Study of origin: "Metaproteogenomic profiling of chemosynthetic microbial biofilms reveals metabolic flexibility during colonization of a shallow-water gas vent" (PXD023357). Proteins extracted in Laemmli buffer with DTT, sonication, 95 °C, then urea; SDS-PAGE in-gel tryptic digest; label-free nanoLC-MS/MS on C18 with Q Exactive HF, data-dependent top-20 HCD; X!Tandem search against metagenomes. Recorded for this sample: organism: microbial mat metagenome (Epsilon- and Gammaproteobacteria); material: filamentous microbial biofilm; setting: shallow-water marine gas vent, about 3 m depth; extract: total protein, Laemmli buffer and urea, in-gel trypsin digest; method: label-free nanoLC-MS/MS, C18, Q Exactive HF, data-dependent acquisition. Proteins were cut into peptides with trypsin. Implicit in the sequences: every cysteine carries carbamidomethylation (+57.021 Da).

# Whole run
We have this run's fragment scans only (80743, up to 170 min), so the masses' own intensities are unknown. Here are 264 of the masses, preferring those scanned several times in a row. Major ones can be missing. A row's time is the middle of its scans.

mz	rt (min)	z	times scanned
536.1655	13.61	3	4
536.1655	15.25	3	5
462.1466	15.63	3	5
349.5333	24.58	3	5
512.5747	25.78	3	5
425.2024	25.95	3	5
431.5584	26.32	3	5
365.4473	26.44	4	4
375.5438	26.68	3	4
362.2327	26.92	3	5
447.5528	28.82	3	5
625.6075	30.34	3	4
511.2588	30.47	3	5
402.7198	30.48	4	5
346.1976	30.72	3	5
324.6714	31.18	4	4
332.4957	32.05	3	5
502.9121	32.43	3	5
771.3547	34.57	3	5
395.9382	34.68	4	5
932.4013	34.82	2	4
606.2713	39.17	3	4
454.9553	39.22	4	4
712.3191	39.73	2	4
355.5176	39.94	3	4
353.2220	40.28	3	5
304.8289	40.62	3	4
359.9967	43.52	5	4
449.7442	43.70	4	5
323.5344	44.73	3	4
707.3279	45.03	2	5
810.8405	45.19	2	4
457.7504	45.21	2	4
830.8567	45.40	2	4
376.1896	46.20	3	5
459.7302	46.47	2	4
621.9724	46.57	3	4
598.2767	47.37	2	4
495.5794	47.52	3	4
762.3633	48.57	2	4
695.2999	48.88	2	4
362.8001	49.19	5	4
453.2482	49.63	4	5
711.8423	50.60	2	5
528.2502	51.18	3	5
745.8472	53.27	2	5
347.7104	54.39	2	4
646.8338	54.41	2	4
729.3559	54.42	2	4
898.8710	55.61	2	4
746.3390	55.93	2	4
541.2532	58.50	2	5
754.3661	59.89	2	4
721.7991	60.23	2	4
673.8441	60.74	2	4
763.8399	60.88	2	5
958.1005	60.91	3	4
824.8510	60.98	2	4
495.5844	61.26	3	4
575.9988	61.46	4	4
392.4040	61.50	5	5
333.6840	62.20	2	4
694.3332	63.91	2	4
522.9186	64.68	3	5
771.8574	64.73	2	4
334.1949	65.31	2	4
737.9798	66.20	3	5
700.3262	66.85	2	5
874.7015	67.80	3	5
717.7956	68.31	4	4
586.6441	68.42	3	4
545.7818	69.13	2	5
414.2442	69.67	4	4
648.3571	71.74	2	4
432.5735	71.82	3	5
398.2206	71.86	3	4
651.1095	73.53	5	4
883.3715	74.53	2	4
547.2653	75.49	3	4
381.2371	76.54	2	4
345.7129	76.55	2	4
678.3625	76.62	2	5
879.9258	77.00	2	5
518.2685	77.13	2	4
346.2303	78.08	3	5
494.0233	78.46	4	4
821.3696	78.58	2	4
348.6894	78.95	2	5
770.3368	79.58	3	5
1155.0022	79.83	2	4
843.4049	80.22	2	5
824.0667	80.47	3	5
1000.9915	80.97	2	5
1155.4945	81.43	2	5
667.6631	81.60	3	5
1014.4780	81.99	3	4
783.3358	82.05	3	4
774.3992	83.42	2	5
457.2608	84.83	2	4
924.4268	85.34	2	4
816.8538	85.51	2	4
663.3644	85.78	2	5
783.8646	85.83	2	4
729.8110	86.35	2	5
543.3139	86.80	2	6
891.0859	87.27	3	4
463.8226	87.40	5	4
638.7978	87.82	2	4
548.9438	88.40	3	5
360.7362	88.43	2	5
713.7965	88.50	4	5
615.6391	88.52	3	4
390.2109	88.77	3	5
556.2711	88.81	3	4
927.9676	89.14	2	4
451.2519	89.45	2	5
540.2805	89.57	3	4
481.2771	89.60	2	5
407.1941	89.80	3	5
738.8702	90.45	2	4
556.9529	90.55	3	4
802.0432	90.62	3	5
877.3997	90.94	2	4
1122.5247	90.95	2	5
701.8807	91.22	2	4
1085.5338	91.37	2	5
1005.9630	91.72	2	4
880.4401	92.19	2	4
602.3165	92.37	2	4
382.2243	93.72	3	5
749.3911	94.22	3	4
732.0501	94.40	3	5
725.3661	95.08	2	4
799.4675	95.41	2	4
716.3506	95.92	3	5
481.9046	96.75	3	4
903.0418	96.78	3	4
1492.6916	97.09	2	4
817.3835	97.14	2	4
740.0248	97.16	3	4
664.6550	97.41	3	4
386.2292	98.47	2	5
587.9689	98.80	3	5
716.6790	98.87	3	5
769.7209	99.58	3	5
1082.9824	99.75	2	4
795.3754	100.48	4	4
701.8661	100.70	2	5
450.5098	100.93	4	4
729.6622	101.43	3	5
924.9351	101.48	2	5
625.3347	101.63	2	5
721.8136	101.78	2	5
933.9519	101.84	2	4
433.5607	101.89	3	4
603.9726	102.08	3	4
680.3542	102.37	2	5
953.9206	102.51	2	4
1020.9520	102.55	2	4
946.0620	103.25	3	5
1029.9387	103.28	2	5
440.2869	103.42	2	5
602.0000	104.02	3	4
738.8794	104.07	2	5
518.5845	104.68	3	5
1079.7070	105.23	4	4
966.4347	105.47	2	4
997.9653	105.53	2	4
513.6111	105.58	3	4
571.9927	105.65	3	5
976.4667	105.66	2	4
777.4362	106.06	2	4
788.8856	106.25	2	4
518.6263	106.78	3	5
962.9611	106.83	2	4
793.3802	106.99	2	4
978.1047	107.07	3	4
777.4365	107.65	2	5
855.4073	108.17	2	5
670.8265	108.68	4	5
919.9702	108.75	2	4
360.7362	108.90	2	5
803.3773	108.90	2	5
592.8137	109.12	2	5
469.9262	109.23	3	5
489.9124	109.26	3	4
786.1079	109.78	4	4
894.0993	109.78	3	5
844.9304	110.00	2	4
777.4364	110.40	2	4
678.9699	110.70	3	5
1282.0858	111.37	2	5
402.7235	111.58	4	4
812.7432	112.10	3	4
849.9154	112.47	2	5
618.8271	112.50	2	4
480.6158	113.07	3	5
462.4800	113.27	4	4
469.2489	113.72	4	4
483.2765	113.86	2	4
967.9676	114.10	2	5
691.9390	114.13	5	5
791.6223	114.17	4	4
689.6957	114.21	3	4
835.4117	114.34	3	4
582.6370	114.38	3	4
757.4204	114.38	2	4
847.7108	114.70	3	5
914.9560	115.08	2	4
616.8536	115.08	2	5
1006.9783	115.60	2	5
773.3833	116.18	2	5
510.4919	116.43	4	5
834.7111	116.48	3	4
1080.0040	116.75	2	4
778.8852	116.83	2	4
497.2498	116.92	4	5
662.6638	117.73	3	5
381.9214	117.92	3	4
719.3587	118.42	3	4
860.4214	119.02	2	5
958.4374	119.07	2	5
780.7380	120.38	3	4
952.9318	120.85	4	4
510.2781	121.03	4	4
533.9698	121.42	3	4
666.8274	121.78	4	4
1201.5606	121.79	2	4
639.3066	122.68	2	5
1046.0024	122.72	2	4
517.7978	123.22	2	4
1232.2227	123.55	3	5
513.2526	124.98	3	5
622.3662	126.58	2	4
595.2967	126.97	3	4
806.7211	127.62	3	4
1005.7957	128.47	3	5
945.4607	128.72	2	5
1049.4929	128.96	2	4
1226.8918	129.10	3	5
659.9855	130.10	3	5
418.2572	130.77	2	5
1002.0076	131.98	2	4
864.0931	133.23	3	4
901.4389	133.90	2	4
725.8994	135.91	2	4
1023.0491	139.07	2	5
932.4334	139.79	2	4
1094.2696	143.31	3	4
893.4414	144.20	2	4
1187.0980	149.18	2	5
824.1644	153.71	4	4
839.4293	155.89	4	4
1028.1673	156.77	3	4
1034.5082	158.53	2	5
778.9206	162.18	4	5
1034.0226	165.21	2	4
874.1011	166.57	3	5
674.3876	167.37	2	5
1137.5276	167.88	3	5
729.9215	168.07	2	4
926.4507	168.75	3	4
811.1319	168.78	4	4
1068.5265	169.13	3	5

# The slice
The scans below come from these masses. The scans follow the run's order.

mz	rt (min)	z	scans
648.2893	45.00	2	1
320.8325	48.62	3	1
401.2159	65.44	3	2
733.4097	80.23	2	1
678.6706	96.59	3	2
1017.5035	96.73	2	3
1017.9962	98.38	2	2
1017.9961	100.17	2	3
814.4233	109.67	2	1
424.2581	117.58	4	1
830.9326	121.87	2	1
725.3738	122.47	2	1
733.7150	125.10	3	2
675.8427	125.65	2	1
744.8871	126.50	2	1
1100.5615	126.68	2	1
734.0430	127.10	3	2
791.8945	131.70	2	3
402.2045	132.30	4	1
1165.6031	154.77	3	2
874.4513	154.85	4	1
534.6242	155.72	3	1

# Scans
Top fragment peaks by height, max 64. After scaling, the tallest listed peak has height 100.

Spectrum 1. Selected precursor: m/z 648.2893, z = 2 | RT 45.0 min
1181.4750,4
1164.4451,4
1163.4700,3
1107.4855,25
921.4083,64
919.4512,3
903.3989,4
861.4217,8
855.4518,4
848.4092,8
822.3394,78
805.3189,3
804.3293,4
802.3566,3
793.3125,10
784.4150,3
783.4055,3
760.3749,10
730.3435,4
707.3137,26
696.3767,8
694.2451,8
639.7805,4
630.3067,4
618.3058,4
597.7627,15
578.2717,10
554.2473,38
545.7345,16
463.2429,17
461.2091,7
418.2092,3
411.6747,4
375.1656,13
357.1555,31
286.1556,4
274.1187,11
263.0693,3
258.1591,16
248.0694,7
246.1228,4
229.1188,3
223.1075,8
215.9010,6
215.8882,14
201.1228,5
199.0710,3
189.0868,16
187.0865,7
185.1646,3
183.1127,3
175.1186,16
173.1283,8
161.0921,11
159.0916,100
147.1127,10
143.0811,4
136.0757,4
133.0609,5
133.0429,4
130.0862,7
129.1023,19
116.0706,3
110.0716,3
Top candidate: TSWVDEDRCK, 99%
Identified fragments:
* 147.1127 = y1 +K
* 463.2429 = y3 +RC
* 578.2717 = y4 +D
* 707.3137 = y5 +E
* 822.3394 = y6 +D
* 411.6747 = y6^2
* 921.4083 = y7 +V
* 461.2091 = y7^2
* 1107.4855 = y8 +W
* 554.2473 = y8^2
* 597.7627 = y9^2 +S
* 189.0868 = b2 +TS
* 375.1656 = b3 +W
* 129.1023 = y1-H2O
* 130.0862 = y1-NH3
* 804.3293 = y6-H2O
* 805.3189 = y6-NH3
* 903.3989 = y7-H2O
* 545.7345 = y8-NH3^2
* 357.1555 = b3-H2O
* 161.0921 = a2
* 246.1228 = internal-SW-CO
* 258.1591 = internal-WV-CO
* 274.1187 = internal-SW
* 286.1556 = internal-WV
* 133.0429 = imm C(cam)
* 159.0916 = imm W

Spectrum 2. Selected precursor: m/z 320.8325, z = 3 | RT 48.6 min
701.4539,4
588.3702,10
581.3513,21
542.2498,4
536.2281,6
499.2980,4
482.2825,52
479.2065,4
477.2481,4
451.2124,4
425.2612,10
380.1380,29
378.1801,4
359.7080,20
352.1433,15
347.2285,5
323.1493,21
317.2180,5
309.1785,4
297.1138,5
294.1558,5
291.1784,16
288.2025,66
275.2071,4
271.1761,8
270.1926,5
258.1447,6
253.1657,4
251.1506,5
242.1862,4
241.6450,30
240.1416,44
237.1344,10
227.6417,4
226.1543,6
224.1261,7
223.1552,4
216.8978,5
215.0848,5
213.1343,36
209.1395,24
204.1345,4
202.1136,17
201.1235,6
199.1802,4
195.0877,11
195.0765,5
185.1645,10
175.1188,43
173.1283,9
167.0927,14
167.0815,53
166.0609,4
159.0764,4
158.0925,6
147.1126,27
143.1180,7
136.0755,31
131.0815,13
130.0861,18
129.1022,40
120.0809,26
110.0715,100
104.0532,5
Top candidate: [-17.0265]-QMHVGHLR, 99%
Identified fragments:
* 175.1188 = y1 +R
* 288.2025 = y2 +L
* 425.2612 = y3 +H
* 213.1343 = y3^2
* 482.2825 = y4 +G
* 241.6450 = y4^2
* 581.3513 = y5 +V
* 291.1784 = y5^2
* 359.7080 = y6^2 +H
* 240.1416 = y6^3
* 380.1380 = b3 +[-17.0265]-QMH
* 479.2065 = b4 +V
* 536.2281 = b5 +G
* 158.0925 = y1-NH3
* 270.1926 = y2-H2O
* 271.1761 = y2-NH3
* 215.0848 = a2
* 352.1433 = a3
* 451.2124 = a4
* 167.0927 = internal-GH-CO
* 195.0877 = internal-GH
* 209.1395 = internal-HV-CO
* 223.1552 = internal-HL-CO
* 237.1344 = internal-HV
* 251.1506 = internal-HL
* 294.1558 = internal-HVG
* 104.0532 = imm M
* 110.0715 = imm H

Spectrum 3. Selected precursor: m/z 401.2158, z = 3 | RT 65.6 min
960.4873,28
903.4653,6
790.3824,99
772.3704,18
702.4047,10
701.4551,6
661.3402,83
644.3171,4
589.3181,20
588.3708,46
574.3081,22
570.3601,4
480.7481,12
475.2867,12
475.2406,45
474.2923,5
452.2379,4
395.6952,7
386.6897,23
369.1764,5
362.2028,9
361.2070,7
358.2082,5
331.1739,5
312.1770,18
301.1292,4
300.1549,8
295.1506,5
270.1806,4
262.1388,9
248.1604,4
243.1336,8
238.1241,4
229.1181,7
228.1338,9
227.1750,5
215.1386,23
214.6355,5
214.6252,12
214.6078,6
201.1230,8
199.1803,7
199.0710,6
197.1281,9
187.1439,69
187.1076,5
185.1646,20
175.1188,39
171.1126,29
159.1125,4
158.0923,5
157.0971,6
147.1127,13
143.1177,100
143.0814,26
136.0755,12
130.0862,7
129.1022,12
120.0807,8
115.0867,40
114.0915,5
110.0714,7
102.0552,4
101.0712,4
Top candidate: no reliable match

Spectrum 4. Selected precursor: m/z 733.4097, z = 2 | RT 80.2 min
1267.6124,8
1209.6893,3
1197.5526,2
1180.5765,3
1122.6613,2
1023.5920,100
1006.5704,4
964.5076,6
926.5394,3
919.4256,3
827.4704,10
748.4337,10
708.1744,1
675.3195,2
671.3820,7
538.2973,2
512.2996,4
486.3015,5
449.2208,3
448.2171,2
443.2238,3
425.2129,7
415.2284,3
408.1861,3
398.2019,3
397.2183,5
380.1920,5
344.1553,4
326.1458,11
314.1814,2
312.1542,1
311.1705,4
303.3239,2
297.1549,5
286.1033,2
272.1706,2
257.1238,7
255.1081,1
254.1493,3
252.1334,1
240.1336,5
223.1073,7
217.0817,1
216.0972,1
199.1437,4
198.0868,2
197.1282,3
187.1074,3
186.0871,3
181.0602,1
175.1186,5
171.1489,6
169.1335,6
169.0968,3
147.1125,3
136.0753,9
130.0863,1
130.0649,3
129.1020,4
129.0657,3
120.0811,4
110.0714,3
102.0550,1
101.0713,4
Top candidate: AGQSVPVGVGQPTLR, 99%
Identified fragments:
* 175.1186 = y1 +R
* 486.3015 = y4 +PTL
* 671.3820 = y6 +GQ
* 827.4704 = y8 +GV
* 926.5394 = y9 +V
* 1023.5920 = y10 +P
* 512.2996 = y10^2
* 1122.6613 = y11 +V
* 1209.6893 = y12 +S
* 129.0657 = b2 +AG
* 257.1238 = b3 +Q
* 344.1553 = b4 +S
* 443.2238 = b5 +V
* 1006.5704 = y10-NH3
* 326.1458 = b4-H2O
* 425.2129 = b5-H2O
* 101.0713 = a2
* 415.2284 = a5
* 169.0968 = internal-SV-H2O
* 169.1335 = internal-VP-CO
* 186.0871 = internal-GQ
* 187.1074 = internal-SV
* 197.1282 = internal-VP
* 198.0868 = internal-QS-H2O
* 216.0972 = internal-QS
* 254.1493 = internal-PVG
* 538.2973 = internal-PVGVGQ

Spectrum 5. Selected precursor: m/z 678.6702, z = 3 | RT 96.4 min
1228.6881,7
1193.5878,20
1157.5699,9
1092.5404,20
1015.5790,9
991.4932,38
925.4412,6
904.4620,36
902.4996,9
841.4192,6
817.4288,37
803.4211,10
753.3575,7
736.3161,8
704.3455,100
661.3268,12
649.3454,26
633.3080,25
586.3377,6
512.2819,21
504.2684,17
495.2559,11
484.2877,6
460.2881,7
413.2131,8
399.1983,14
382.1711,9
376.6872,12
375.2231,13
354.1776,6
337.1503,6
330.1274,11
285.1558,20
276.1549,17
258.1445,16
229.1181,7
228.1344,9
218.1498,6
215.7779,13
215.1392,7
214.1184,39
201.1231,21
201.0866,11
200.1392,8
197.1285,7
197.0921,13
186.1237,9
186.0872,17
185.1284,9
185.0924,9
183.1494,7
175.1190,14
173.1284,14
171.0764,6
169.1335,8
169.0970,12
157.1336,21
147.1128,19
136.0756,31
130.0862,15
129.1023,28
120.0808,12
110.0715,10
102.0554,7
Top candidate: VNANIGNSATTSSIAEEVEK, 99%
Identified fragments:
* 147.1128 = y1 +K
* 276.1549 = y2 +E
* 375.2231 = y3 +V
* 504.2684 = y4 +E
* 633.3080 = y5 +E
* 704.3455 = y6 +A
* 817.4288 = y7 +I
* 904.4620 = y8 +S
* 991.4932 = y9 +S
* 1092.5404 = y10 +T
* 1193.5878 = y11 +T
* 214.1184 = b2 +VN
* 285.1558 = b3 +A
* 399.1983 = b4 +N
* 512.2819 = b5 +I
* 841.4192 = b9
* 129.1023 = y1-H2O
* 130.0862 = y1-NH3
* 258.1445 = y2-H2O
* 197.0921 = b2-NH3
* 382.1711 = b4-NH3
* 495.2559 = b5-NH3
* 753.3575 = b8-NH3
* 925.4412 = b10-NH3
* 186.1237 = a2
* 484.2877 = a5
* 157.1336 = internal-IA-CO
* 173.1284 = internal-SI-CO
* 185.1284 = internal-IA
* 186.0872 = internal-NA
* 200.1392 = internal-NI-CO
* 201.0866 = internal-AE
* 201.1231 = internal-SI
* 228.1344 = internal-NI
* 229.1181 = internal-EV
* 330.1274 = internal-AEE
* 413.2131 = internal-NANI
* 102.0554 = imm E

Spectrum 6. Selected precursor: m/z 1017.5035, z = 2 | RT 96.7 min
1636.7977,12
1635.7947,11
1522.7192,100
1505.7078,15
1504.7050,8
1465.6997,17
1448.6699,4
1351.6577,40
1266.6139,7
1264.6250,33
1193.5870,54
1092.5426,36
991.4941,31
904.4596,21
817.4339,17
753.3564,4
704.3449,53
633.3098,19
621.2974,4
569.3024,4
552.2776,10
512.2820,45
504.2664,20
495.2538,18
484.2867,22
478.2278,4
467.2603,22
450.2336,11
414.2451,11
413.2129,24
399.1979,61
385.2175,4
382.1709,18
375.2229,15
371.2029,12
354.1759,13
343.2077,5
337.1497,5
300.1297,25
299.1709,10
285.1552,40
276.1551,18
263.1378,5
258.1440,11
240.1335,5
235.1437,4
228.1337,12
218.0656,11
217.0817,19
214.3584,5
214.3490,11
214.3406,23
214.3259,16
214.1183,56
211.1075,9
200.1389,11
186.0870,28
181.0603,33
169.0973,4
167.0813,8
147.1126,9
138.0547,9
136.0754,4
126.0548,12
Same neutral mass as scan 5, in a different charge state and at about the same time. The peaks in common include that scan's y4, y5, y6, y7, y8, y9, y10 and y11.
Top candidate: VNANIGNSATTSSIAEEVEK, 99%
Identified fragments:
* 147.1126 = y1 +K
* 276.1551 = y2 +E
* 375.2229 = y3 +V
* 504.2664 = y4 +E
* 633.3098 = y5 +E
* 704.3449 = y6 +A
* 817.4339 = y7 +I
* 904.4596 = y8 +S
* 991.4941 = y9 +S
* 1092.5426 = y10 +T
* 1193.5870 = y11 +T
* 1264.6250 = y12 +A
* 1351.6577 = y13 +S
* 1465.6997 = y14 +N
* 1522.7192 = y15 +G
* 1635.7947 = y16 +I
* 214.1183 = b2 +VN
* 285.1552 = b3 +A
* 399.1979 = b4 +N
* 512.2820 = b5 +I
* 569.3024 = b6 +G
* 258.1440 = y2-H2O
* 1448.6699 = y14-NH3
* 1504.7050 = y15-H2O
* 1505.7078 = y15-NH3
* 382.1709 = b4-NH3
* 495.2538 = b5-NH3
* 552.2776 = b6-NH3
* 753.3564 = b8-NH3
* 371.2029 = a4
* 484.2867 = a5
* 186.0870 = internal-NA
* 200.1389 = internal-NI-CO
* 228.1337 = internal-NI
* 299.1709 = internal-ANI
* 300.1297 = internal-NAN
* 413.2129 = internal-NANI
* 1636.7977 = y16+i

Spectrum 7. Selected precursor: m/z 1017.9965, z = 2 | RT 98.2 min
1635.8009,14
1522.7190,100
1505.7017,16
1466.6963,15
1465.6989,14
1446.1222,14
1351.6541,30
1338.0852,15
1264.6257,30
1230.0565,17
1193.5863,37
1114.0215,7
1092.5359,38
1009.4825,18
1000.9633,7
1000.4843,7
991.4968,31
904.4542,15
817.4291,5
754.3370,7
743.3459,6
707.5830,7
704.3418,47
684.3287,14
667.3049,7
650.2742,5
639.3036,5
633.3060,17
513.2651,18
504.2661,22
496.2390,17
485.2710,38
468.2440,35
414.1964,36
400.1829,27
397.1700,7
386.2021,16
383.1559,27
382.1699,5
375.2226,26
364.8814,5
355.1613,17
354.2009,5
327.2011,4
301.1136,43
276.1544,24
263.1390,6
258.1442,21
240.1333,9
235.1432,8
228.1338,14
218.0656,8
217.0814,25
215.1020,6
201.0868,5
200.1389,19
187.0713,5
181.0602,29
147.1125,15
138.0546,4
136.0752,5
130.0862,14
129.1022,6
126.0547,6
Relative to scan 6, this peptide measures about 0.99 Da heavier. Recurring here: that scan's y9, y10, y11, y12, y13, y14, y15 and y16. Shifted by that mass: that scan's b2 to 215.1020, b4 to 400.1829, b5 to 513.2651.
Top candidate: VN[+0.9840]ANIGNSATTSSIAEEVEK, 98%
Identified fragments:
* 147.1125 = y1 +K
* 276.1544 = y2 +E
* 375.2226 = y3 +V
* 504.2661 = y4 +E
* 633.3060 = y5 +E
* 704.3418 = y6 +A
* 817.4291 = y7 +I
* 904.4542 = y8 +S
* 991.4968 = y9 +S
* 1092.5359 = y10 +T
* 1193.5863 = y11 +T
* 1264.6257 = y12 +A
* 1351.6541 = y13 +S
* 1465.6989 = y14 +N
* 1522.7190 = y15 +G
* 1635.8009 = y16 +I
* 215.1020 = b2 +VN[+0.9840]
* 400.1829 = b4 +AN
* 513.2651 = b5 +I
* 684.3287 = b7 +GN
* 129.1022 = y1-H2O
* 130.0862 = y1-NH3
* 1505.7017 = y15-NH3
* 382.1699 = b4-H2O
* 383.1559 = b4-NH3
* 496.2390 = b5-NH3
* 667.3049 = b7-NH3
* 754.3370 = b8-NH3
* 258.1442 = a3
* 485.2710 = a5
* 1009.4825 = parent-NH3^2
* 187.0713 = internal-N[+0.9840]A
* 200.1389 = internal-NI-CO
* 201.0868 = internal-AE
* 228.1338 = internal-NI
* 301.1136 = internal-N[+0.9840]AN
* 414.1964 = internal-N[+0.9840]ANI
* 1466.6963 = y14+i

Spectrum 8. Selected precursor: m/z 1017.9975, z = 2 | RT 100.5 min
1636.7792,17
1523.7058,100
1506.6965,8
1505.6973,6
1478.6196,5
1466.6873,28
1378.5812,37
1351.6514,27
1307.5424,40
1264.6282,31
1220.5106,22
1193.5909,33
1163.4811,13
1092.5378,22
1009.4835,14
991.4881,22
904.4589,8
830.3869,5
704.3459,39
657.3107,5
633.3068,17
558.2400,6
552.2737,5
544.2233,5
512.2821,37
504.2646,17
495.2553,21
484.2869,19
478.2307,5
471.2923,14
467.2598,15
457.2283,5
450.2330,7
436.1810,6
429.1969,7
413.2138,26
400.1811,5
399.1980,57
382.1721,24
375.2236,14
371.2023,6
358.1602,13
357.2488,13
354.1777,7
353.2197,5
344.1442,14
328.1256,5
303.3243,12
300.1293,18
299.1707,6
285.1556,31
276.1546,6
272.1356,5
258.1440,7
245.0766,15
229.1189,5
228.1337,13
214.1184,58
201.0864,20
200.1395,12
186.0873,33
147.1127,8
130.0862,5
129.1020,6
Same precursor as scan 7, but 2 min later. A modification may sit on another residue here, which would move the fragments between the two sites. Recurring here: scan 7's y5, y6, y8, y9, y10, y11, y12 and y13.
Top candidate: VNANIGN[+0.9840]SATTSSIAEEVEK, 99%
Identified fragments:
* 147.1127 = y1 +K
* 276.1546 = y2 +E
* 375.2236 = y3 +V
* 504.2646 = y4 +E
* 633.3068 = y5 +E
* 704.3459 = y6 +A
* 904.4589 = y8 +SI
* 991.4881 = y9 +S
* 1092.5378 = y10 +T
* 1193.5909 = y11 +T
* 1264.6282 = y12 +A
* 1351.6514 = y13 +S
* 1466.6873 = y14 +N[+0.9840]
* 1523.7058 = y15 +G
* 1636.7792 = y16 +I
* 214.1184 = b2 +VN
* 285.1556 = b3 +A
* 399.1980 = b4 +N
* 512.2821 = b5 +I
* 129.1020 = y1-H2O
* 130.0862 = y1-NH3
* 258.1440 = y2-H2O
* 1505.6973 = y15-H2O
* 1506.6965 = y15-NH3
* 382.1721 = b4-NH3
* 495.2553 = b5-NH3
* 552.2737 = b6-NH3
* 371.2023 = a4
* 484.2869 = a5
* 1009.4835 = parent-NH3^2
* 186.0873 = internal-NA
* 200.1395 = internal-NI-CO
* 201.0864 = internal-AE
* 228.1337 = internal-NI
* 229.1189 = internal-EV
* 299.1707 = internal-ANI
* 300.1293 = internal-NAN
* 358.1602 = internal-EEV
* 400.1811 = internal-NIGN[+0.9840]
* 413.2138 = internal-NANI
* 429.1969 = internal-AEEV

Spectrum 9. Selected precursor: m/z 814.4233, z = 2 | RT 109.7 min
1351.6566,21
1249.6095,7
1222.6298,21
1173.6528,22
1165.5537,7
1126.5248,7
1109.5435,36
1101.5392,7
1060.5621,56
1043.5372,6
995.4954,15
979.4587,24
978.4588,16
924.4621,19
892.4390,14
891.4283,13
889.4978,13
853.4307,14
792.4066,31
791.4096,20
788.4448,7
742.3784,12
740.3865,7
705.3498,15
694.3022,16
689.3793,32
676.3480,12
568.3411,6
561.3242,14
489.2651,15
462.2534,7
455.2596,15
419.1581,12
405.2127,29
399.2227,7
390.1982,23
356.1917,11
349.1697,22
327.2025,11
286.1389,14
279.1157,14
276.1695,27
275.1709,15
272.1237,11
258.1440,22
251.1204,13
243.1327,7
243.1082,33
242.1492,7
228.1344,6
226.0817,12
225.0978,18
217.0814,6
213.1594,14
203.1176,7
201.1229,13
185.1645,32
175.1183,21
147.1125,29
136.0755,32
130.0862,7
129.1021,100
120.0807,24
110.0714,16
Top candidate: FKEINAAYEVLSDK isolated at M+1, 99%
Identified fragments:
* 147.1125 = y1 +K
* 349.1697 = y3 +SD
* 462.2534 = y4 +L
* 561.3242 = y5 +V
* 853.4307 = y7 +YE
* 924.4621 = y8 +A
* 995.4954 = y9 +A
* 1109.5435 = y10 +N
* 1222.6298 = y11 +I
* 1351.6566 = y12 +E
* 676.3480 = y12^2
* 740.3865 = y13^2 +K
* 276.1695 = b2 +FK
* 405.2127 = b3 +E
* 129.1021 = y1-H2O
* 130.0862 = y1-NH3
* 120.0807 = imm F
* 136.0755 = imm Y

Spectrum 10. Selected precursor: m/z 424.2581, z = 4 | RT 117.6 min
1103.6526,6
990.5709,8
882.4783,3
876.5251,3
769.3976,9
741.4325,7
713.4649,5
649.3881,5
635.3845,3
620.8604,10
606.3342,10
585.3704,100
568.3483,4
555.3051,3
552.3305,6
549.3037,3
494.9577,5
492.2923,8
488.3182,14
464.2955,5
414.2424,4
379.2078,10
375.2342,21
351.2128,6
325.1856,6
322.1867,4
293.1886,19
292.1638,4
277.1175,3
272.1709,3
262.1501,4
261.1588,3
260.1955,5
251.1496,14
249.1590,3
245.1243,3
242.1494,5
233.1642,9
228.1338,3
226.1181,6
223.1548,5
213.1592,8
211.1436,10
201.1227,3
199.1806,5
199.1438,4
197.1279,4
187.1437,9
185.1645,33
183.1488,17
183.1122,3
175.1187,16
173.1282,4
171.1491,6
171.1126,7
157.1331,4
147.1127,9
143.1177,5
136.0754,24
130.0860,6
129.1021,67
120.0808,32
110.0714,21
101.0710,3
Top candidate: VLGALHLNYKPIISR, 99%
Identified fragments:
* 175.1187 = y1 +R
* 262.1501 = y2 +S
* 375.2342 = y3 +I
* 488.3182 = y4 +I
* 585.3704 = y5 +P
* 293.1886 = y5^2
* 713.4649 = y6 +K
* 876.5251 = y7 +Y
* 990.5709 = y8 +N
* 1103.6526 = y9 +L
* 552.3305 = y9^2
* 620.8604 = y10^2 +H
* 414.2424 = y10^3
* 741.4325 = y13^2 +GAL
* 213.1592 = b2 +VL
* 245.1243 = y2-NH3
* 568.3483 = y5-NH3
* 185.1645 = a2
* 143.1177 = internal-LG-CO
* 171.1126 = internal-LG
* 173.1282 = internal-IS-CO
* 183.1122 = internal-IS-H2O
* 183.1488 = internal-PI-CO
* 201.1227 = internal-IS
* 211.1436 = internal-PI
* 223.1548 = internal-LH-CO
* 228.1338 = internal-LN
* 242.1494 = internal-LGA
* 251.1496 = internal-LH
* 292.1638 = internal-YK
* 322.1867 = internal-ALH
* 379.2078 = internal-GALH
* 110.0714 = imm H
* 136.0754 = imm Y

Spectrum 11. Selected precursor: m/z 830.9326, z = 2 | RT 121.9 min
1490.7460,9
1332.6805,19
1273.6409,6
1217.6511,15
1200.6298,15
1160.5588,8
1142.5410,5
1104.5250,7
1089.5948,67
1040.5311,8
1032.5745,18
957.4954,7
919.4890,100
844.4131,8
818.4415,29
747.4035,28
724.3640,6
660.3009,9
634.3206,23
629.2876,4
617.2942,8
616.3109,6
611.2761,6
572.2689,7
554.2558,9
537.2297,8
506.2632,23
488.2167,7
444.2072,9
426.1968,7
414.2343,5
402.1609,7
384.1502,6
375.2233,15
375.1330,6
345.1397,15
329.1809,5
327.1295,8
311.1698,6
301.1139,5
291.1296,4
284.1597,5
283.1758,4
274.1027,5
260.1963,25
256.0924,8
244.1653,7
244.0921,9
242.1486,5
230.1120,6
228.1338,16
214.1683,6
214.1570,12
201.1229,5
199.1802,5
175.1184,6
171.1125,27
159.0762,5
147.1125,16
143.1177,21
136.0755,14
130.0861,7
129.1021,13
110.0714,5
Top candidate: VAGTEQGVTALQMDIK, 99%
Identified fragments:
* 147.1125 = y1 +K
* 260.1963 = y2 +I
* 375.2233 = y3 +D
* 506.2632 = y4 +M
* 634.3206 = y5 +Q
* 747.4035 = y6 +L
* 818.4415 = y7 +A
* 919.4890 = y8 +T
* 1332.6805 = y12
* 1490.7460 = y14 +GT
* 171.1125 = b2 +VA
* 228.1338 = b3 +G
* 329.1809 = b4 +T
* 129.1021 = y1-H2O
* 130.0861 = y1-NH3
* 616.3109 = y5-H2O
* 617.2942 = y5-NH3
* 311.1698 = b4-H2O
* 724.3640 = b8-H2O
* 143.1177 = a2
* 159.0762 = internal-GT
* 201.1229 = internal-VT
* 230.1120 = internal-AGT
* 242.1486 = internal-LQ
* 375.1330 = internal-QMD
* 414.2343 = internal-TALQ
* 488.2167 = internal-LQMD

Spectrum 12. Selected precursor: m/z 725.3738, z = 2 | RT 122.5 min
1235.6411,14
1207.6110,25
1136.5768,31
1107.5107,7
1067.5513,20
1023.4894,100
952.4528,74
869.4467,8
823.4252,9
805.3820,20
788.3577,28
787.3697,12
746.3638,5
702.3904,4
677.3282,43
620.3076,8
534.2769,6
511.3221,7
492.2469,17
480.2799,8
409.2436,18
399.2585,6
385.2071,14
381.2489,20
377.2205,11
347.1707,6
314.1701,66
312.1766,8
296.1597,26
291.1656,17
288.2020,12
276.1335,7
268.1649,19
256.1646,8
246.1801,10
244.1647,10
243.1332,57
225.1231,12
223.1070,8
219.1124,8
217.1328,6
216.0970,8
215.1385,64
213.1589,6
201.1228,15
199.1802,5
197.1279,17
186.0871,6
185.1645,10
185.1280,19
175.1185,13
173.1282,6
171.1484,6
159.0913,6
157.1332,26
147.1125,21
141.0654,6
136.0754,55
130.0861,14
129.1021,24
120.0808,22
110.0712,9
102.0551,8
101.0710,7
Top candidate: ELAIAFQGQDMVK, 99%
Identified fragments:
* 147.1125 = y1 +K
* 246.1801 = y2 +V
* 377.2205 = y3 +M
* 492.2469 = y4 +D
* 620.3076 = y5 +Q
* 677.3282 = y6 +G
* 805.3820 = y7 +Q
* 952.4528 = y8 +F
* 1023.4894 = y9 +A
* 1136.5768 = y10 +I
* 1207.6110 = y11 +A
* 243.1332 = b2 +EL
* 314.1701 = b3 +A
* 129.1021 = y1-H2O
* 130.0861 = y1-NH3
* 787.3697 = y7-H2O
* 788.3577 = y7-NH3
* 225.1231 = b2-H2O
* 296.1597 = b3-H2O
* 409.2436 = b4-H2O
* 480.2799 = b5-H2O
* 102.0551 = a1
* 215.1385 = a2
* 157.1332 = internal-LA-CO
* 185.1280 = internal-LA
* 186.0871 = internal-QG
* 219.1124 = internal-AF
* 256.1646 = internal-AIA
* 276.1335 = internal-FQ
* 347.1707 = internal-AFQ
* 101.0710 = imm Q
* 120.0808 = imm F

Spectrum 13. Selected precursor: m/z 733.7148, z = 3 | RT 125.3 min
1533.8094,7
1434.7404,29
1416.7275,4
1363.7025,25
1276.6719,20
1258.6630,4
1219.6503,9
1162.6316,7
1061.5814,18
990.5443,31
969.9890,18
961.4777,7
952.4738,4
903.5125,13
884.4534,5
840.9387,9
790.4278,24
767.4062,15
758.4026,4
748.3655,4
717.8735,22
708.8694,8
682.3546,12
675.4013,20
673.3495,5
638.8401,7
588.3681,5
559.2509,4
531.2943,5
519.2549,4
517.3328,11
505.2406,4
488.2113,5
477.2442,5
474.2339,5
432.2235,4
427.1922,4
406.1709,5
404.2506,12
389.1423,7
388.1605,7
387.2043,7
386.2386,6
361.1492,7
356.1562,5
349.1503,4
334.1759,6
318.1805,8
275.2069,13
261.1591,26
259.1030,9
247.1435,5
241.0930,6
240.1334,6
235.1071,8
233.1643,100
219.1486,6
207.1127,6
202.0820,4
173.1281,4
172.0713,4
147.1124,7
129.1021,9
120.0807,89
Top candidate: FLGNSFVASGGTASLDSAIEKK, 99%
Identified fragments:
* 147.1124 = y1 +K
* 275.2069 = y2 +K
* 404.2506 = y3 +E
* 517.3328 = y4 +I
* 588.3681 = y5 +A
* 675.4013 = y6 +S
* 790.4278 = y7 +D
* 903.5125 = y8 +L
* 990.5443 = y9 +S
* 1061.5814 = y10 +A
* 531.2943 = y10^2
* 1162.6316 = y11 +T
* 1219.6503 = y12 +G
* 1276.6719 = y13 +G
* 638.8401 = y13^2
* 1363.7025 = y14 +S
* 682.3546 = y14^2
* 1434.7404 = y15 +A
* 717.8735 = y15^2
* 1533.8094 = y16 +V
* 767.4062 = y16^2
* 840.9387 = y17^2 +F
* 884.4534 = y18^2 +S
* 969.9890 = y20^2 +GN
* 261.1591 = b2 +FL
* 318.1805 = b3 +G
* 432.2235 = b4 +N
* 519.2549 = b5 +S
* 129.1021 = y1-H2O
* 386.2386 = y3-H2O
* 387.2043 = y7-NH3^2
* 1258.6630 = y13-H2O
* 673.3495 = y14-H2O^2
* 1416.7275 = y15-H2O
* 708.8694 = y15-H2O^2
* 758.4026 = y16-H2O^2
* 961.4777 = y20-NH3^2
* 748.3655 = b7-NH3
* 233.1643 = a2
* 172.0713 = internal-GN
* 202.0820 = internal-NS
* 207.1127 = internal-SF-CO
* 219.1486 = internal-FV-CO
* 235.1071 = internal-SF
* 241.0930 = internal-GNS-H2O
* 247.1435 = internal-FV
* 259.1030 = internal-GNS
* 334.1759 = internal-SFV
* 349.1503 = internal-NSF
* 406.1709 = internal-GNSF
* 120.0807 = imm F

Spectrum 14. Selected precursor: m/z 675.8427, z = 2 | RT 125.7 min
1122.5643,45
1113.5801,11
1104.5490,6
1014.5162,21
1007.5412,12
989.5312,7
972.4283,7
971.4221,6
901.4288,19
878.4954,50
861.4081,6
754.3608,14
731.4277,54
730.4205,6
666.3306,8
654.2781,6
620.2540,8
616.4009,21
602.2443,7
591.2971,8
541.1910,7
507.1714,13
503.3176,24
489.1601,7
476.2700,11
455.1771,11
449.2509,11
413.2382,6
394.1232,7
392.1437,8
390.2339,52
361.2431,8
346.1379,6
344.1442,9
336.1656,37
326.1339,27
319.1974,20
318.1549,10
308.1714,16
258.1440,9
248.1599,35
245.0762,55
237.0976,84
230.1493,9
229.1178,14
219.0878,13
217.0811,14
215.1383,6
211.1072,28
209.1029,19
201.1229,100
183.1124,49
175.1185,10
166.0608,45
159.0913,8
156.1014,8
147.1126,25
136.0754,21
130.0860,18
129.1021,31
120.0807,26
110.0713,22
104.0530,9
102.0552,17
Top candidate: no reliable match

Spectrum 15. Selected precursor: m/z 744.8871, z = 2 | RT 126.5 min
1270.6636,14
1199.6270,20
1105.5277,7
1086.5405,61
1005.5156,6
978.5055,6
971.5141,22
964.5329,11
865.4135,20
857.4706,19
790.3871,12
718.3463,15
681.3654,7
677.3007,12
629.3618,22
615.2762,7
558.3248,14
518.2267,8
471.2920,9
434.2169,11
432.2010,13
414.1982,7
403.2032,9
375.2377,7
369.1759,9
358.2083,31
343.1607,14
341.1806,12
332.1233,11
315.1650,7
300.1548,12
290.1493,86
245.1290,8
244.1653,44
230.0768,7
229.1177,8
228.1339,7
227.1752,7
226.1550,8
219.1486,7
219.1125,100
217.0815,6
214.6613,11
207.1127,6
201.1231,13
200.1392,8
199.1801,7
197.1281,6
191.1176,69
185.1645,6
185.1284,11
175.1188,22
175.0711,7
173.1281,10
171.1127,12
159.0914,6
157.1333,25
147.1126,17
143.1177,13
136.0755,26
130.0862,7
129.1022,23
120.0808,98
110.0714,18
Top candidate: AFAIDNIDASLNPK, 99%
Identified fragments:
* 147.1126 = y1 +K
* 244.1653 = y2 +P
* 358.2083 = y3 +N
* 471.2920 = y4 +L
* 558.3248 = y5 +S
* 629.3618 = y6 +A
* 857.4706 = y8 +ID
* 971.5141 = y9 +N
* 1086.5405 = y10 +D
* 1199.6270 = y11 +I
* 1270.6636 = y12 +A
* 219.1125 = b2 +AF
* 290.1493 = b3 +A
* 129.1022 = y1-H2O
* 130.0862 = y1-NH3
* 226.1550 = y2-H2O
* 341.1806 = y3-NH3
* 615.2762 = b6-NH3
* 191.1176 = a2
* 157.1333 = internal-AI-CO
* 173.1281 = internal-SL-CO
* 185.1284 = internal-AI
* 200.1392 = internal-NI-CO
* 201.1231 = internal-SL
* 228.1339 = internal-NI
* 229.1177 = internal-ID
* 230.0768 = internal-DN
* 300.1548 = internal-AID
* 315.1650 = internal-SLN
* 343.1607 = internal-IDN
* 414.1982 = internal-AIDN
* 120.0808 = imm F

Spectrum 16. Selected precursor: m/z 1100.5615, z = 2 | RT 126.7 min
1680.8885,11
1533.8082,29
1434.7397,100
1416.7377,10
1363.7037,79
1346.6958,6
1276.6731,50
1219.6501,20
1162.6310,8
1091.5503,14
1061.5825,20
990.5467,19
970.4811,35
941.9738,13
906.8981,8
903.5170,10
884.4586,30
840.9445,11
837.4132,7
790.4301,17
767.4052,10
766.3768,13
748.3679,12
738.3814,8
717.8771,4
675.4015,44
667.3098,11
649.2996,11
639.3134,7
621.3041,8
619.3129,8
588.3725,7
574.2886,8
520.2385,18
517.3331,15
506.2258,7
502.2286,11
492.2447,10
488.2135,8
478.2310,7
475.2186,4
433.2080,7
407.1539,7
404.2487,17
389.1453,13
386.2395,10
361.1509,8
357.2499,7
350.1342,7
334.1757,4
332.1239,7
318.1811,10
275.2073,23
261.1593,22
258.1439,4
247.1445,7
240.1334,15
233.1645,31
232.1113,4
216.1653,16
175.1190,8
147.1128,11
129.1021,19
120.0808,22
Compared with scan 13, the neutral mass is about 0.99 Da heavier. Recurring here: that scan's y13, y14, y15, y15^2, y16, y16^2, y17^2 and y18^2. Moved by the same mass, divided by the ion's charge: scan 13's b4 to 433.2080, b5 to 520.2385, y20^2 to 970.4811.
Top candidate: FLGN[+0.9840]SFVASGGTASLDSAIEKK, 99%
Identified fragments:
* 147.1128 = y1 +K
* 275.2073 = y2 +K
* 404.2487 = y3 +E
* 517.3331 = y4 +I
* 588.3725 = y5 +A
* 675.4015 = y6 +S
* 790.4301 = y7 +D
* 903.5170 = y8 +L
* 990.5467 = y9 +S
* 1061.5825 = y10 +A
* 1162.6310 = y11 +T
* 1219.6501 = y12 +G
* 1276.6731 = y13 +G
* 1363.7037 = y14 +S
* 1434.7397 = y15 +A
* 717.8771 = y15^2
* 1533.8082 = y16 +V
* 767.4052 = y16^2
* 1680.8885 = y17 +F
* 840.9445 = y17^2
* 884.4586 = y18^2 +S
* 941.9738 = y19^2 +N[+0.9840]
* 970.4811 = y20^2 +G
* 261.1593 = b2 +FL
* 318.1811 = b3 +G
* 433.2080 = b4 +N[+0.9840]
* 520.2385 = b5 +S
* 667.3098 = b6 +F
* 766.3768 = b7 +V
* 837.4132 = b8 +A
* 129.1021 = y1-H2O
* 386.2395 = y3-H2O
* 1416.7377 = y15-H2O
* 502.2286 = b5-H2O
* 649.2996 = b6-H2O
* 748.3679 = b7-H2O
* 233.1645 = a2
* 492.2447 = a5
* 639.3134 = a6
* 738.3814 = a7
* 1091.5503 = parent-H2O^2
* 240.1334 = internal-EK-H2O
* 247.1445 = internal-FV
* 258.1439 = internal-EK
* 332.1239 = internal-N[+0.9840]SF-H2O
* 334.1757 = internal-SFV
* 350.1342 = internal-N[+0.9840]SF
* 407.1539 = internal-GN[+0.9840]SF
* 120.0808 = imm F

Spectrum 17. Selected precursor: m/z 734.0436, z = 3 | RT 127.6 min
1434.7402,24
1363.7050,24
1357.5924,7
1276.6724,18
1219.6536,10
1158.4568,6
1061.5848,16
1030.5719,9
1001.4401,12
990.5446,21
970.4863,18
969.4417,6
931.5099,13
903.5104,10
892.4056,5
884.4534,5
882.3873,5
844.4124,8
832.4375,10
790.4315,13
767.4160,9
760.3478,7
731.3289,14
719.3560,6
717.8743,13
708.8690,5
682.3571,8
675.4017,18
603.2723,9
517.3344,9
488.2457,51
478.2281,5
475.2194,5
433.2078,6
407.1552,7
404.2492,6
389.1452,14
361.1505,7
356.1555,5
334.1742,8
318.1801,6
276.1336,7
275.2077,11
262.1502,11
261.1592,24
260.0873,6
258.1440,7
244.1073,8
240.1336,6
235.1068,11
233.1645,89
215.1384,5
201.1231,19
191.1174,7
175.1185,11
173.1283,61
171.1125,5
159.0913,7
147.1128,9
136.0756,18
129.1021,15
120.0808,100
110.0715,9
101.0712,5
Same neutral mass as scan 16, in a different charge state. Shared peaks include that scan's y12, y13, y14, y15, y15^2, y16^2, y18^2 and y20^2.
Top candidate: FLGN[+0.9840]SFVASGGTASLDSAIEKK, 99%
Identified fragments:
* 147.1128 = y1 +K
* 275.2077 = y2 +K
* 404.2492 = y3 +E
* 517.3344 = y4 +I
* 675.4017 = y6 +SA
* 790.4315 = y7 +D
* 903.5104 = y8 +L
* 990.5446 = y9 +S
* 1061.5848 = y10 +A
* 1219.6536 = y12 +GT
* 1276.6724 = y13 +G
* 1363.7050 = y14 +S
* 682.3571 = y14^2
* 1434.7402 = y15 +A
* 717.8743 = y15^2
* 767.4160 = y16^2 +V
* 884.4534 = y18^2 +SF
* 970.4863 = y20^2 +GN[+0.9840]
* 261.1592 = b2 +FL
* 318.1801 = b3 +G
* 433.2078 = b4 +N[+0.9840]
* 129.1021 = y1-H2O
* 708.8690 = y15-H2O^2
* 832.4375 = y17-NH3^2
* 233.1645 = a2
* 171.1125 = internal-LG
* 173.1283 = internal-SL-CO
* 201.1231 = internal-SL
* 235.1068 = internal-SF
* 240.1336 = internal-EK-H2O
* 258.1440 = internal-EK
* 260.0873 = internal-GN[+0.9840]S
* 334.1742 = internal-SFV
* 407.1552 = internal-GN[+0.9840]SF
* 120.0808 = imm F

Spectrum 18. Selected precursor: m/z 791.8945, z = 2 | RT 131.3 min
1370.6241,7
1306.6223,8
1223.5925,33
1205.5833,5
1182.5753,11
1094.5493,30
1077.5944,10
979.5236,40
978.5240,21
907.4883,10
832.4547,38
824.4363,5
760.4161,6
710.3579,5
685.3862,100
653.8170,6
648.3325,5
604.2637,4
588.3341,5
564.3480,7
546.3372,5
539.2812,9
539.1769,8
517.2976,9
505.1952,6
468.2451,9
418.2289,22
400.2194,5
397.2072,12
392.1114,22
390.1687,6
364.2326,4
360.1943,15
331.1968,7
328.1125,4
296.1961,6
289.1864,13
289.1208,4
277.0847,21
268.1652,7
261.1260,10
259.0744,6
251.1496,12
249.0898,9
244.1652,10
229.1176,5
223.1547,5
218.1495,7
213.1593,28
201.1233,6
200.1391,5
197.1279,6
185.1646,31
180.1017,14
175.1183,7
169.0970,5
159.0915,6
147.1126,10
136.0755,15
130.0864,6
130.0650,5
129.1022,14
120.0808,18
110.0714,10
Top candidate: no confident match

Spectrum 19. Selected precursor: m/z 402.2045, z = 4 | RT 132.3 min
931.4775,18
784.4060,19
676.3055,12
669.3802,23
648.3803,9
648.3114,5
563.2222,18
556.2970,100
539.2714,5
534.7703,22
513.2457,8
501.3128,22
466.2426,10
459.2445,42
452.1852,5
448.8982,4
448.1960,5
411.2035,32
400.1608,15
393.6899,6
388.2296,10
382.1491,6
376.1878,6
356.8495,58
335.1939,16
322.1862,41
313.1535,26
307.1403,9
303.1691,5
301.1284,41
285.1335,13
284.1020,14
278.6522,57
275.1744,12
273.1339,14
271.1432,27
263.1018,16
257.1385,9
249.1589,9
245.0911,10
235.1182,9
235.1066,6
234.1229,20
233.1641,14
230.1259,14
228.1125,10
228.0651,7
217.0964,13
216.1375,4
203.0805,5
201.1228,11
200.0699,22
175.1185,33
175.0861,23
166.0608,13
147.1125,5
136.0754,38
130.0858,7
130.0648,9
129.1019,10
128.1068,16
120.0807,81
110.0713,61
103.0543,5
Top candidate: NFIYHFDIPHFR, 99%
Identified fragments:
* 175.1185 = y1 +R
* 322.1862 = y2 +F
* 459.2445 = y3 +H
* 230.1259 = y3^2
* 556.2970 = y4 +P
* 278.6522 = y4^2
* 669.3802 = y5 +I
* 335.1939 = y5^2
* 784.4060 = y6 +D
* 931.4775 = y7 +F
* 466.2426 = y7^2
* 534.7703 = y8^2 +H
* 356.8495 = y8^3
* 411.2035 = y9^3 +Y
* 448.8982 = y10^3 +I
* 539.2714 = y4-NH3
* 245.0911 = b2-NH3
* 234.1229 = a2
* 235.1066 = internal-FD-CO
* 235.1182 = internal-PH
* 257.1385 = internal-HF-CO
* 263.1018 = internal-FD
* 273.1339 = internal-YH-CO
* 285.1335 = internal-HF
* 301.1284 = internal-YH
* 376.1878 = internal-FDI
* 400.1608 = internal-HFD
* 448.1960 = internal-YHF
* 513.2457 = internal-HFDI
* 563.2222 = internal-YHFD
* 110.0713 = imm H
* 120.0807 = imm F
* 136.0754 = imm Y

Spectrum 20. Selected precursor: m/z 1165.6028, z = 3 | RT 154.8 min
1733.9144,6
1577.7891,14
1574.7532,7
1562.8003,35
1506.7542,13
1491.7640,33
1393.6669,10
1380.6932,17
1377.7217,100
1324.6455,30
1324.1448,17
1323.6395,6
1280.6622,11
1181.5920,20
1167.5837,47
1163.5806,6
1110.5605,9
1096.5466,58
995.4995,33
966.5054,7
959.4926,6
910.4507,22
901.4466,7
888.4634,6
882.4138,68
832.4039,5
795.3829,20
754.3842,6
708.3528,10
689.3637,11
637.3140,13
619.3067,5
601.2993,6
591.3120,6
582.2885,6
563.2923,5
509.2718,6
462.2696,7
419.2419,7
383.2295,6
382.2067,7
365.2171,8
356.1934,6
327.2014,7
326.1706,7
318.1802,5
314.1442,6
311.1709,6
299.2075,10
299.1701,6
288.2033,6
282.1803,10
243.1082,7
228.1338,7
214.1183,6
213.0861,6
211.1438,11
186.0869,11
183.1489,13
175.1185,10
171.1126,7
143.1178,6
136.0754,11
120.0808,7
Top candidate: GVGLYEPIHGSAPDIAGQGIANPLATISSASMMLR, 99%
Identified fragments:
* 175.1185 = y1 +R
* 288.2033 = y2 +L
* 419.2419 = y3 +M
* 637.3140 = y5 +SM
* 708.3528 = y6 +A
* 795.3829 = y7 +S
* 882.4138 = y8 +S
* 995.4995 = y9 +I
* 1096.5466 = y10 +T
* 1167.5837 = y11 +A
* 1280.6622 = y12 +L
* 1377.7217 = y13 +P
* 689.3637 = y13^2
* 1491.7640 = y14 +N
* 1562.8003 = y15 +A
* 959.4926 = y19^2
* 214.1183 = b3 +GVG
* 327.2014 = b4 +L
* 619.3067 = b6 +YE
* 966.5054 = b9 +PIH
* 1110.5605 = b11 +GS
* 1181.5920 = b12 +A
* 1393.6669 = b14 +PD
* 1506.7542 = b15 +I
* 1577.7891 = b16 +A
* 910.4507 = b19^2 +GQG
* 601.2993 = b6-H2O
* 1163.5806 = b12-H2O
* 582.2885 = b12-H2O^2
* 901.4466 = b19-H2O^2
* 299.2075 = a4
* 591.3120 = a6
* 143.1178 = internal-GL-CO
* 171.1126 = internal-GL
* 183.1489 = internal-PI-CO
* 186.0869 = internal-GQ
* 211.1438 = internal-PI
* 213.0861 = internal-PD
* 243.1082 = internal-GQG
* 282.1803 = internal-PLA
* 299.1701 = internal-QGI
* 314.1442 = internal-AGQG
* 326.1706 = internal-PDI
* 356.1934 = internal-GQGI
* 383.2295 = internal-PLAT
* 563.2923 = internal-PIHGSA
* 136.0754 = imm Y

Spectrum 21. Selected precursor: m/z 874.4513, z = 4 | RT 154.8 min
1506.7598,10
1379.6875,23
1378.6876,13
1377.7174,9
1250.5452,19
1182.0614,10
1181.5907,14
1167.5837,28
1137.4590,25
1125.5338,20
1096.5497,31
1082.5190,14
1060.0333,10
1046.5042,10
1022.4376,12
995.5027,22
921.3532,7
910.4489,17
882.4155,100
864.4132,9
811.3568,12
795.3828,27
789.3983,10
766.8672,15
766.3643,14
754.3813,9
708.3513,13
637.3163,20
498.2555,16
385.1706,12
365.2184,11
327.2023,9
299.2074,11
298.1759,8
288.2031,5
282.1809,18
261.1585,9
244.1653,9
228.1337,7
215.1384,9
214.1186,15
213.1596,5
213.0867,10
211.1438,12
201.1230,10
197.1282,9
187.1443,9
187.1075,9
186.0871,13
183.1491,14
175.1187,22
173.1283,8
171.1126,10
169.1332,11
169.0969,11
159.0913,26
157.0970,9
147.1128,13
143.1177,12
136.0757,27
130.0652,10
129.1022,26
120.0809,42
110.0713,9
Same neutral mass as scan 20, at another charge and at about the same time. The peaks in common include that scan's y5, y6, y7, y8, y9, y10, y11 and y13.
Top candidate: GVGLYEPIHGSAPDIAGQGIANPLATISSASMMLR, 99%
Identified fragments:
* 175.1187 = y1 +R
* 288.2031 = y2 +L
* 637.3163 = y5 +SMM
* 708.3513 = y6 +A
* 795.3828 = y7 +S
* 882.4155 = y8 +S
* 995.5027 = y9 +I
* 498.2555 = y9^2
* 1096.5497 = y10 +T
* 1167.5837 = y11 +A
* 1377.7174 = y13 +PL
* 157.0970 = b2 +GV
* 214.1186 = b3 +G
* 327.2023 = b4 +L
* 1181.5907 = b12
* 1506.7598 = b15 +PDI
* 789.3983 = b16^2 +A
* 910.4489 = b19^2 +GQG
* 864.4132 = y8-H2O
* 129.1022 = a2
* 299.2074 = a4
* 143.1177 = internal-GL-CO
* 169.0969 = internal-AP
* 171.1126 = internal-GL
* 173.1283 = internal-IS-CO
* 183.1491 = internal-PI-CO
* 186.0871 = internal-GQ
* 187.1443 = internal-TI-CO
* 197.1282 = internal-TI-H2O
* 201.1230 = internal-IS
* 211.1438 = internal-PI
* 213.0867 = internal-PD
* 215.1384 = internal-TI
* 282.1809 = internal-PLA
* 110.0713 = imm H
* 136.0757 = imm Y

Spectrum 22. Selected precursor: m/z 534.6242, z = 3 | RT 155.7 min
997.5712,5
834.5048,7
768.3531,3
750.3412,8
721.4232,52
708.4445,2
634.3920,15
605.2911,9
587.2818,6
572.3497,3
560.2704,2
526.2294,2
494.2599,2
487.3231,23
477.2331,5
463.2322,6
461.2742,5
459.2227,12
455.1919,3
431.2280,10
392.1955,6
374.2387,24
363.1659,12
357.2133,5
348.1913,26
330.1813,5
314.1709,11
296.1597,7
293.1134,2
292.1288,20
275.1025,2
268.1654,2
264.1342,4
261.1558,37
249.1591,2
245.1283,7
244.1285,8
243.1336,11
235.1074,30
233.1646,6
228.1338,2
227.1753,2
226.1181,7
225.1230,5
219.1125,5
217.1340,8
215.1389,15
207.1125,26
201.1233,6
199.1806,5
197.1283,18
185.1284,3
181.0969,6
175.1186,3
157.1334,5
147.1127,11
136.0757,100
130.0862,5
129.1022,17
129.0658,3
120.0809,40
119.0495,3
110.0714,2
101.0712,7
Top candidate: ELAYQYLSFLLNK, 99%
Identified fragments:
* 147.1127 = y1 +K
* 261.1558 = y2 +N
* 374.2387 = y3 +L
* 487.3231 = y4 +L
* 634.3920 = y5 +F
* 721.4232 = y6 +S
* 834.5048 = y7 +L
* 997.5712 = y8 +Y
* 243.1336 = b2 +EL
* 314.1709 = b3 +A
* 477.2331 = b4 +Y
* 605.2911 = b5 +Q
* 768.3531 = b6 +Y
* 129.1022 = y1-H2O
* 130.0862 = y1-NH3
* 244.1285 = y2-NH3
* 357.2133 = y3-NH3
* 225.1230 = b2-H2O
* 296.1597 = b3-H2O
* 459.2227 = b4-H2O
* 587.2818 = b5-H2O
* 750.3412 = b6-H2O
* 215.1389 = a2
* 157.1334 = internal-LA-CO
* 185.1284 = internal-LA
* 199.1806 = internal-LL-CO
* 201.1233 = internal-LS
* 207.1125 = internal-AY-CO
* 227.1753 = internal-LL
* 228.1338 = internal-LN
* 235.1074 = internal-AY
* 264.1342 = internal-YQ-CO
* 292.1288 = internal-YQ
* 348.1913 = internal-LAY
* 363.1659 = internal-AYQ
* 455.1919 = internal-YQY
* 461.2742 = internal-LSFL
* 526.2294 = internal-AYQY
* 101.0712 = imm Q
* 120.0809 = imm F
* 136.0757 = imm Y

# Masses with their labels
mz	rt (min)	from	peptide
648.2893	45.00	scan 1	TSWVDEDRCK
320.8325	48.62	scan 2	[-17.0265]-QMHVGHLR
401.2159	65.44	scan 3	unknown
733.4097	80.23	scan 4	AGQSVPVGVGQPTLR
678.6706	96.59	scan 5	VNANIGNSATTSSIAEEVEK
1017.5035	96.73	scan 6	VNANIGNSATTSSIAEEVEK
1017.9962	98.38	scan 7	VN[+0.9840]ANIGNSATTSSIAEEVEK
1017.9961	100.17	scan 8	VNANIGN[+0.9840]SATTSSIAEEVEK
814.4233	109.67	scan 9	FKEINAAYEVLSDK isolated at M+1
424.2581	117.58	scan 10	VLGALHLNYKPIISR
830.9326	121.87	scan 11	VAGTEQGVTALQMDIK
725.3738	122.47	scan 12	ELAIAFQGQDMVK
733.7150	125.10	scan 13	FLGNSFVASGGTASLDSAIEKK
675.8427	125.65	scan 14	unknown
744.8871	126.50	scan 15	AFAIDNIDASLNPK
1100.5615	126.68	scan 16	FLGN[+0.9840]SFVASGGTASLDSAIEKK
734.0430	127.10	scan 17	FLGN[+0.9840]SFVASGGTASLDSAIEKK
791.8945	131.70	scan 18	unknown
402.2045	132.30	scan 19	NFIYHFDIPHFR
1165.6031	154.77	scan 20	GVGLYEPIHGSAPDIAGQGIANPLATISSASMMLR
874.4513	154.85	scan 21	GVGLYEPIHGSAPDIAGQGIANPLATISSASMMLR
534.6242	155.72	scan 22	ELAYQYLSFLLNK